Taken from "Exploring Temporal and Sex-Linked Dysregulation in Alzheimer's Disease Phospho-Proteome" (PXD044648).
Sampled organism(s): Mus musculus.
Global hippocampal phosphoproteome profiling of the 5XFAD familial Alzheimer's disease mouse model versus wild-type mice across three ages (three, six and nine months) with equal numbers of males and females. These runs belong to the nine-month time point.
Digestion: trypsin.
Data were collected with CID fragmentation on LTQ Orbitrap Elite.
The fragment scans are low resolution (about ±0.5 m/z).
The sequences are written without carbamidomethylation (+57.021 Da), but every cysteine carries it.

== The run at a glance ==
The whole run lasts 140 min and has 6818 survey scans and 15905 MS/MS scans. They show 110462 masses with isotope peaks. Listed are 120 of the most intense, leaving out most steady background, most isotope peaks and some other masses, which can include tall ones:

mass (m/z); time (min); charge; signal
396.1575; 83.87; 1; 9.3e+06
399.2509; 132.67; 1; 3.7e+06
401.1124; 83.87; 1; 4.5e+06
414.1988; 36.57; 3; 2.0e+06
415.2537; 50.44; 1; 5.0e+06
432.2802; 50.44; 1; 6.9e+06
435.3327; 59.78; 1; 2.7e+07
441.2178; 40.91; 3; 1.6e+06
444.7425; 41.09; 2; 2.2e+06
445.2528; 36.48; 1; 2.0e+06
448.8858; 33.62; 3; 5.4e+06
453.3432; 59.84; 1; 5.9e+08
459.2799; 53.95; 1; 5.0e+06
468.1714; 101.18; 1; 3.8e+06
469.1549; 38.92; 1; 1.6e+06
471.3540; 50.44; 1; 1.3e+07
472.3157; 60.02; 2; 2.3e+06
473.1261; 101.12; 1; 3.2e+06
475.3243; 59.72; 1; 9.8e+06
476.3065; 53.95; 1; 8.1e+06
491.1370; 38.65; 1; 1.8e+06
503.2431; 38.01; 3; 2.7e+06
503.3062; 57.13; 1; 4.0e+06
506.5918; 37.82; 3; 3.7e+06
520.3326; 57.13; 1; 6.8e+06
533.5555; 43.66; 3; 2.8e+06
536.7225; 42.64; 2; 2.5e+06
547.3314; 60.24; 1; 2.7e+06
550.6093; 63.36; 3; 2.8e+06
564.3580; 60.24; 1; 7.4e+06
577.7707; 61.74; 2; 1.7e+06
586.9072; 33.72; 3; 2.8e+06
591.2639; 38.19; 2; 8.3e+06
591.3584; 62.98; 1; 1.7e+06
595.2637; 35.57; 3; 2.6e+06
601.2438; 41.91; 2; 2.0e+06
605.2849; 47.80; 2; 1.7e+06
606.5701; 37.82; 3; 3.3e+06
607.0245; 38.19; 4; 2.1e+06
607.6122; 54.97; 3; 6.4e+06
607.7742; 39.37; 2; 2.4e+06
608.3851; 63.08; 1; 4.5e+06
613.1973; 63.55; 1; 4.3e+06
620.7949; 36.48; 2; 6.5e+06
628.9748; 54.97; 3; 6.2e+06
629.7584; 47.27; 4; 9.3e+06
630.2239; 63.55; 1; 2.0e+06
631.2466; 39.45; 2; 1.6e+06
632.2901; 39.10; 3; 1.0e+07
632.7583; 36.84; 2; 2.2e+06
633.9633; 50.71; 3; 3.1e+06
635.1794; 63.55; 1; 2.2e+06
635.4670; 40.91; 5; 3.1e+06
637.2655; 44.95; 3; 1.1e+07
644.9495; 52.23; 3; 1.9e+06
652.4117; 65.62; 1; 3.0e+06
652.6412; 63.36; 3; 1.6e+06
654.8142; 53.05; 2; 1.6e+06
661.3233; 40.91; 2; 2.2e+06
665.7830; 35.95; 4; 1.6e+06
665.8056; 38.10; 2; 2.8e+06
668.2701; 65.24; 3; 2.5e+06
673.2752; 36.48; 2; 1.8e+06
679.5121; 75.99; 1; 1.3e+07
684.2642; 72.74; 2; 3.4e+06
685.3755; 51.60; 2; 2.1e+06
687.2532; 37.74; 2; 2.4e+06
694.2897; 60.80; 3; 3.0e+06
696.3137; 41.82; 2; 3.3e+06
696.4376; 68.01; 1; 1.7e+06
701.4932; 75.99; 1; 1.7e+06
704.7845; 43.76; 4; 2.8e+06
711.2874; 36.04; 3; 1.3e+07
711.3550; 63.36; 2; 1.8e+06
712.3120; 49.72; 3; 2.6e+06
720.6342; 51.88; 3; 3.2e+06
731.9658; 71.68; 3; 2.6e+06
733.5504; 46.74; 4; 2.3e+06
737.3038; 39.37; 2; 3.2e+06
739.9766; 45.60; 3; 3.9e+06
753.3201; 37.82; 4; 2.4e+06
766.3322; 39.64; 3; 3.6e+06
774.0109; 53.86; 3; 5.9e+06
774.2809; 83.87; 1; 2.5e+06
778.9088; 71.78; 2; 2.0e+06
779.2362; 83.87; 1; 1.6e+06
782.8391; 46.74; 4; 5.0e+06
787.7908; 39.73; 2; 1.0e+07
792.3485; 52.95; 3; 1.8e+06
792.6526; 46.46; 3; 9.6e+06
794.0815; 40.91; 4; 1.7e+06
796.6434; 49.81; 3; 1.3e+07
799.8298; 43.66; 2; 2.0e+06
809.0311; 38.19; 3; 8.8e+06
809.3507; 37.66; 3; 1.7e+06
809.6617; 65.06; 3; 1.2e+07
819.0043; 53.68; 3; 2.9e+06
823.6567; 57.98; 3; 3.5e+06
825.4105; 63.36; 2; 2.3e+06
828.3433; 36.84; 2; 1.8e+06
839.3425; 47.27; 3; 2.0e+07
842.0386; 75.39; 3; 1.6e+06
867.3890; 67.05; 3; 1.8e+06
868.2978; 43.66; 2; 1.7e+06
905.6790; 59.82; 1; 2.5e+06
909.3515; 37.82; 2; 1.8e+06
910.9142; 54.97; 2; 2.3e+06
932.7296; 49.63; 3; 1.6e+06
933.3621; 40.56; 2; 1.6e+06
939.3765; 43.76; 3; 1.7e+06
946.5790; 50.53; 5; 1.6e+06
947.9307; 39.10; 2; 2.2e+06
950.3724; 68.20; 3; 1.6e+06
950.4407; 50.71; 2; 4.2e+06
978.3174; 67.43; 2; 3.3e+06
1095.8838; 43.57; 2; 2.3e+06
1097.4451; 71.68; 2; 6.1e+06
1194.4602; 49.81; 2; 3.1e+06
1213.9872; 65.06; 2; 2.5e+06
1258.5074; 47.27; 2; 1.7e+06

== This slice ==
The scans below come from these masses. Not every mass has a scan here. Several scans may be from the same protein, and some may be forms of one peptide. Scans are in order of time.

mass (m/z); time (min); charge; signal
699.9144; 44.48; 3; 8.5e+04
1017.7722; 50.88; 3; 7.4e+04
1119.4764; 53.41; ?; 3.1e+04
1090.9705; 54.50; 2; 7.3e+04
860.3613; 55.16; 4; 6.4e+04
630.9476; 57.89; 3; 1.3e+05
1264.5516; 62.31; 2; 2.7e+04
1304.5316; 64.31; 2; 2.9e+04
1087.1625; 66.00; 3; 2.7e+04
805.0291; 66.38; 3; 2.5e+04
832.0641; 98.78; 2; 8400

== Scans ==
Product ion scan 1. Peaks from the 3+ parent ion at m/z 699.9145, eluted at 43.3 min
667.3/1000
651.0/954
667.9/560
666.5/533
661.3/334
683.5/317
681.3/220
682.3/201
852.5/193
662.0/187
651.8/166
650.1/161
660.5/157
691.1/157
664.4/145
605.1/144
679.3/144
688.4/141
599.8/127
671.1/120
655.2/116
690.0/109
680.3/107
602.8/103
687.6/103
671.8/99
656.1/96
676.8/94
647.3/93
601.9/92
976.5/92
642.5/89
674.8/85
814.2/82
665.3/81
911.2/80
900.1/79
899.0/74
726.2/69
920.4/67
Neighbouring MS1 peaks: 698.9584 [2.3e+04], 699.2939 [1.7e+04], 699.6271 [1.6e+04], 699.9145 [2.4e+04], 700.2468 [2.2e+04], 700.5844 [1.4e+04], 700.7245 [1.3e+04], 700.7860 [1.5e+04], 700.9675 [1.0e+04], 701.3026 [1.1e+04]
Rank 1: SLDSDES(ph)EDEDDDYQQK
Confidence: uncertain, 60%
Close rivals: S(ph)LDSDESEDEDDDYQQK (outside chance, 15%); SLDS(ph)DESEDEDDDYQQK (outside chance, 15%)
Annotated peaks under the best match: 681.3 y5; 911.2 y7; 726.2 y11^2+; 647.3 b6; 814.2 b7; 976.5 b16^2+; 602.8 b11-H3PO4^2+; 667.3 prec-H3PO4^3+

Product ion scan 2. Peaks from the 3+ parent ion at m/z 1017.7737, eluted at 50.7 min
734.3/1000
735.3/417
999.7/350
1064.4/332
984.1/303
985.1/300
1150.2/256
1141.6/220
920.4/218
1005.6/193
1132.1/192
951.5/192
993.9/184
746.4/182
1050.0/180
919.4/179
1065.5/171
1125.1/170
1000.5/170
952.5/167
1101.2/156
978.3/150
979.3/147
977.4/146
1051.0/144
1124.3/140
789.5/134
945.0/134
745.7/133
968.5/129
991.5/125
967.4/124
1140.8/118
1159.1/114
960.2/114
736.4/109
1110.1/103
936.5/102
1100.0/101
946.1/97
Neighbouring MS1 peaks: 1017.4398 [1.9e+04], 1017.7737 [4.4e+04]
Rank 1: EDKS(ph)PSEESTTTTSPESISGSVPSSGSSGR as its M+1 isotope
Confidence: uncertain, 50%
Close rivals: EDKSPS(ph)EESTTTTSPESISGSVPSSGSSGR as its M+1 isotope (outside chance, 10%); EDKSPSEESTTTTS(ph)PESISGSVPSSGSSGR as its M+1 isotope (outside chance, 10%); EDKSPSEES(ph)TTTTSPESISGSVPSSGSSGR as its M+1 isotope (outside chance, 5%)
Annotated peaks under the best match: 734.3 y8; 920.4 y10; 977.4 y11; 1064.4 y12; 789.5 y17^2+; 991.5 y21^2+; 993.9 b18^2+; 1159.1 b22^2+; 945.0 b18-H3PO4^2+; 735.3 y8 isotope; 1065.5 y12 isotope

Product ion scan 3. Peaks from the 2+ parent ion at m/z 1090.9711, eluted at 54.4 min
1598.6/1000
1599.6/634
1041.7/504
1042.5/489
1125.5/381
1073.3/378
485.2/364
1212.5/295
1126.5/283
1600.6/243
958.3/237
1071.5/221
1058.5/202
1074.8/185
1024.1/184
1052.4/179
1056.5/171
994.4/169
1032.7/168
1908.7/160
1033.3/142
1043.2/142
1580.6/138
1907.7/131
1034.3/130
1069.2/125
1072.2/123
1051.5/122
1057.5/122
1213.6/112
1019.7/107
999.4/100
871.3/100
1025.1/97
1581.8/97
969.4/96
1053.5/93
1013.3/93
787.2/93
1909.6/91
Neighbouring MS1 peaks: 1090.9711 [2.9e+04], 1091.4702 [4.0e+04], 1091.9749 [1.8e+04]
Rank 1: SS(ph)QSLPSDSSPQLQQEQPTG
Confidence: uncertain, 40%
Close rivals: S(ph)SQSLPSDSSPQLQQEQPTG (outside chance, 30%); SSQS(ph)LPSDSSPQLQQEQPTG (outside chance, 15%)
Annotated peaks under the best match: 787.2 y7; 1125.5 y10; 1212.5 y11; 1598.6 y15; 969.4 b9; 1056.5 b10; 1907.7 b17; 1580.6 y15-H2O; 485.2 b5-H3PO4; 871.3 b9-H3PO4; 958.3 b10-H3PO4; 1041.7 prec-H3PO4^2+; 1057.5 b10 isotope; 1126.5 y10 isotope; 1213.6 y11 isotope; 1581.8 y15-H2O isotope; 1599.6 y15 isotope; 1908.7 b17 isotope

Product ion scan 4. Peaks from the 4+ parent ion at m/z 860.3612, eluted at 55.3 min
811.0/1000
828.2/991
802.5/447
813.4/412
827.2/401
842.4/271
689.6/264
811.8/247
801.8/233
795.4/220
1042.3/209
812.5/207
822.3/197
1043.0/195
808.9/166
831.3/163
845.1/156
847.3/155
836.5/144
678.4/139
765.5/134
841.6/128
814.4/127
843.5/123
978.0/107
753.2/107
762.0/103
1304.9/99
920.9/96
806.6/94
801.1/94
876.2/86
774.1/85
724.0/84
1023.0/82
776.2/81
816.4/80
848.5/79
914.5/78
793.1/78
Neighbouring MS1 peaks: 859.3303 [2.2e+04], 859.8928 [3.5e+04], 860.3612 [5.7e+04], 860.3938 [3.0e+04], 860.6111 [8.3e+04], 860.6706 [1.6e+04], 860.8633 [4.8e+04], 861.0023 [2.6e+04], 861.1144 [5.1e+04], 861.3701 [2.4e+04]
Rank 1: TEDERIT(ph)NHEDGS(ph)PVNEPNETTPLTEPEK
Confidence: uncertain, 45%
Close rivals: T(ph)EDERITNHEDGS(ph)PVNEPNETTPLTEPEK (uncertain, 40%)
Annotated peaks under the best match: 813.4 y7; 914.5 y8; 678.4 y12^2+; 920.9 b15^2+; 978.0 b16^2+; 808.9 b20^3+; 774.1 b13-H3PO4^2+; 822.3 b14-H3PO4^2+; 1042.3 b18-H3PO4^2+ or b17^2+; 814.4 y7 isotope

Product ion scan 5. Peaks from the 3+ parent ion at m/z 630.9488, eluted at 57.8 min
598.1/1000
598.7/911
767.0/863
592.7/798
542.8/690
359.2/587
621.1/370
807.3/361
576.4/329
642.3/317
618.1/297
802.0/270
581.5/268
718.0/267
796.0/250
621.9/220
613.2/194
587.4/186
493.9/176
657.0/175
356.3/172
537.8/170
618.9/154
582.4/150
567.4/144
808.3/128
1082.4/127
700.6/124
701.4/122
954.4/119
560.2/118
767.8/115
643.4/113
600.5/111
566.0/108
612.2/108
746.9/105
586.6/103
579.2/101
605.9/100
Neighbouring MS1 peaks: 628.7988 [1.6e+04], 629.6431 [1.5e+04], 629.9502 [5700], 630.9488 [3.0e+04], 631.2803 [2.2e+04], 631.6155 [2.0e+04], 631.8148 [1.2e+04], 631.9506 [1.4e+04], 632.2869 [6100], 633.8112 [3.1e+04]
Rank 1: DGKYDLDFKS(ph)PADPSR
Confidence: secure, 99%
Close rivals: n/a
Annotated peaks: 359.2 y3; 642.3 y6; 542.8 y9^2+; 600.5 y10^2+; 657.0 y11^2+; 796.0 y13^2+; 592.7 y15^3+; 579.2 b5; 807.3 b7; 954.4 b8; 1082.4 b9; 767.0 b13^2+; 493.9 y9-H3PO4^2+; 746.9 y13-H3PO4^2+; 576.4 b10-H3PO4^2+; 718.0 b13-H3PO4^2+; 598.1 prec-H3PO4^3+; 643.4 y6 isotope; 808.3 b7 isotope

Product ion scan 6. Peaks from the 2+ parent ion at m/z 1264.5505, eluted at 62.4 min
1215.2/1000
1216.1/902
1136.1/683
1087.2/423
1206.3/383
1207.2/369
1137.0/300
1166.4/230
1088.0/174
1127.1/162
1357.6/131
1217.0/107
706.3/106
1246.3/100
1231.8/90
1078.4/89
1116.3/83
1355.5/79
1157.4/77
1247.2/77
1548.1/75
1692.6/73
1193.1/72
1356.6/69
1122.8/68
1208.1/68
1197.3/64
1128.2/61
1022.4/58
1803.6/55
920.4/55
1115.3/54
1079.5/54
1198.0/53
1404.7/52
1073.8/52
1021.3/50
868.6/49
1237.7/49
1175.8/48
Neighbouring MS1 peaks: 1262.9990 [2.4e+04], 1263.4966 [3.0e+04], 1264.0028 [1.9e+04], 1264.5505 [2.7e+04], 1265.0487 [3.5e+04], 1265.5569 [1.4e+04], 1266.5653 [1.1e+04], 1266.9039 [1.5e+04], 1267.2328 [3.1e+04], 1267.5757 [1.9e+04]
Rank 1: GSLPPAALESSDS(ph)TNTTIEDEDAK
Confidence: outside chance, 30%
Close rivals: GSLPPAALESS(ph)DSTNTTIEDEDAK (outside chance, 20%); GSLPPAALES(ph)SDSTNTTIEDEDAK (outside chance, 15%); GSLPPAALESSDST(ph)NTTIEDEDAK (outside chance, 10%)
Annotated peaks under the best match: 706.3 y6; 920.4 y8; 1021.3 y9; 1136.1 y21^2+; 1803.6 y16-H2O; 1078.4 y20-H2O^2+; 1127.1 y21-H2O^2+; 1087.2 y21-H3PO4^2+ or y20^2+; 1215.2 prec-H3PO4^2+

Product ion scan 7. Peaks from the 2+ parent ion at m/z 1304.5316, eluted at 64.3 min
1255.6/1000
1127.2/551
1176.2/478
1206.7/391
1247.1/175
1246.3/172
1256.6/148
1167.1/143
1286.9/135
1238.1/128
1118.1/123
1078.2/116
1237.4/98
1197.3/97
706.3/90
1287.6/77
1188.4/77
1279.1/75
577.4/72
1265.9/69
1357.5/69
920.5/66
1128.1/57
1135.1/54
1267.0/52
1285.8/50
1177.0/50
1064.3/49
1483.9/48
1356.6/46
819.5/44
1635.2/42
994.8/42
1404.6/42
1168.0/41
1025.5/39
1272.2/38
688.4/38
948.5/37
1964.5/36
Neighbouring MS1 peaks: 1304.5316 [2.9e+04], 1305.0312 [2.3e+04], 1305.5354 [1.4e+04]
Rank 1: GSLPPAALES(ph)S(ph)DSTNTTIEDEDAK
Confidence: outside chance, 15%
Close rivals: GSLPPAALES(ph)SDS(ph)TNTTIEDEDAK (outside chance, 10%); GSLPPAALESS(ph)DS(ph)TNTTIEDEDAK (outside chance, 10%); GSLPPAALES(ph)SDSTNT(ph)TIEDEDAK (outside chance, 10%)
Annotated peaks under the best match: 577.4 y5; 706.3 y6; 819.5 y7; 920.5 y8; 1176.2 y21^2+; 688.4 y6-H2O; 1127.2 y21-H3PO4^2+; 1167.1 y21-H2O^2+; 1255.6 prec-H3PO4^2+

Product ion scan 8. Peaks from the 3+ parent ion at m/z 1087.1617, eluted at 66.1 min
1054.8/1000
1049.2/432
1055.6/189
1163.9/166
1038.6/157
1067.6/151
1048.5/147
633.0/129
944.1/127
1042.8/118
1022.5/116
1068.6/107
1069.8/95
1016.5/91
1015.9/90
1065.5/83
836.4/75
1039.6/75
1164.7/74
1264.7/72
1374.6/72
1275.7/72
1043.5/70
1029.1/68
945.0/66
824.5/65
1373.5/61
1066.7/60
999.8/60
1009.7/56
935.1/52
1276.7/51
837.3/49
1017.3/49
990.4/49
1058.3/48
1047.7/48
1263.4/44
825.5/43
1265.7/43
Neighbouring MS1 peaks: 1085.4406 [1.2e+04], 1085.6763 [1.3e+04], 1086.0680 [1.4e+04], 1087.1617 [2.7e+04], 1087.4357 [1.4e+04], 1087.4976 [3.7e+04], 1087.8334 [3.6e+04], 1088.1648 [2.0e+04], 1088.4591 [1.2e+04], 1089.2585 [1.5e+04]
Rank 1: ITNHEDGS(ph)PVNEPNETT(ph)PLTEPEKLPLK
Confidence: uncertain, 60%
Close rivals: ITNHEDGS(ph)PVNEPNET(ph)TPLTEPEKLPLK (outside chance, 15%); IT(ph)NHEDGSPVNEPNETT(ph)PLTEPEKLPLK (outside chance, 10%)
Annotated peaks under the best match: 824.5 y7; 1264.7 y11; 633.0 y11^2+; 944.1 y16^2+; 1065.5 y18^2+; 1163.9 y20^2+; 1015.9 y26^3+; 1373.5 b12; 1016.5 y18-H3PO4^2+; 836.4 b8-H3PO4; 1038.6 b27^3+ or b18-NH3^2+; 1054.8 prec-H3PO4^3+; 825.5 y7 isotope; 837.3 b8-H3PO4 isotope; 1265.7 y11 isotope

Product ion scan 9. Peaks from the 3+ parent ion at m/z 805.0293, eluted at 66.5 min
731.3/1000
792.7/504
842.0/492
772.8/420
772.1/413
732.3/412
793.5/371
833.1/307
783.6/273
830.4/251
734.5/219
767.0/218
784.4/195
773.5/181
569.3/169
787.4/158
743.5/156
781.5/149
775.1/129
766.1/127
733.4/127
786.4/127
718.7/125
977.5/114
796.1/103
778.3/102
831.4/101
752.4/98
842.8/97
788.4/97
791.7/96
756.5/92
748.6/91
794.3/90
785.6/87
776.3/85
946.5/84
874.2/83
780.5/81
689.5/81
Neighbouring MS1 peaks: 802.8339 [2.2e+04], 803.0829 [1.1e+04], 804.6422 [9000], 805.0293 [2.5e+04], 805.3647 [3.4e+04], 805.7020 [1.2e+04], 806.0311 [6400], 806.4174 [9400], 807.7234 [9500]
Rank 1: VKAS(ph)PITNDGEDEFVPSDGLDK
Confidence: uncertain, 55%
Close rivals: VKASPIT(ph)NDGEDEFVPSDGLDK (outside chance, 5%)
Annotated peaks under the best match: 731.3 y7; 830.4 y8; 977.5 y9; 718.7 b13^2+; 842.0 b15^2+; 743.5 b14-H3PO4^2+; 792.7 b14^2+ or b15-H3PO4^2+; 772.8 prec-H3PO4^3+; 732.3 y7 isotope; 831.4 y8 isotope

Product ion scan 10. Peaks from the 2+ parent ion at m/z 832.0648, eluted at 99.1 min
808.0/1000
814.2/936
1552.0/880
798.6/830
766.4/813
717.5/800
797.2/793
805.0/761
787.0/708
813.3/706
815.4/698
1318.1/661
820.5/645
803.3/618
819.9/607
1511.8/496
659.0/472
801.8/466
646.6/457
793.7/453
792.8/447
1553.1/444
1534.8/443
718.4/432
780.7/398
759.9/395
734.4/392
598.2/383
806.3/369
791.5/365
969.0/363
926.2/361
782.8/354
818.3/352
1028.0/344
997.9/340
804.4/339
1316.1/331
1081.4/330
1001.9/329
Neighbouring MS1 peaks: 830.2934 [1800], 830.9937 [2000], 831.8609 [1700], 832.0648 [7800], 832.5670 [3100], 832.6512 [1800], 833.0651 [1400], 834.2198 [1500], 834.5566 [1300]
Rank 1: no peptide assigned

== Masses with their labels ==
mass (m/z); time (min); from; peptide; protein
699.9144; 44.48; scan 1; SLDSDES(ph)EDEDDDYQQK (site uncertain); Pdap1
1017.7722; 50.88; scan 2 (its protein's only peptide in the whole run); EDKS(ph)PSEESTTTTSPESISGSVPSSGSSGR as its M+1 isotope (uncertain); Rad23a, if the peptide is right (rests on one peptide)
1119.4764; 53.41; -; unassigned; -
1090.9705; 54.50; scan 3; SS(ph)QSLPSDSSPQLQQEQPTG (site uncertain); Synj1
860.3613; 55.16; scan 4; TEDERIT(ph)NHEDGS(ph)PVNEPNETTPLTEPEK (site uncertain); Ncam2
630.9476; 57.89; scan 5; DGKYDLDFKS(ph)PADPSR; Eno2
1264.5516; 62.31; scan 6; GSLPPAALESSDS(ph)TNTTIEDEDAK (only a guess); a variant or close relative of Camk2b, if the peptide is right
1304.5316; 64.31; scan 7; GSLPPAALES(ph)S(ph)DSTNTTIEDEDAK (only a guess); a variant or close relative of Camk2b, if the peptide is right
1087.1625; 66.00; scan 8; ITNHEDGS(ph)PVNEPNETT(ph)PLTEPEKLPLK (site uncertain); Ncam2
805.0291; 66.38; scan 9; VKAS(ph)PITNDGEDEFVPSDGLDK (uncertain); Top2b, if the peptide is right
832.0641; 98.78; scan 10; unassigned; -

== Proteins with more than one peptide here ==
- Scans 4 and 8: 2 peptides of Neural cell adhesion molecule 2 (Ncam2, O35136). These scans cover residues 774-806 of its 837 residues.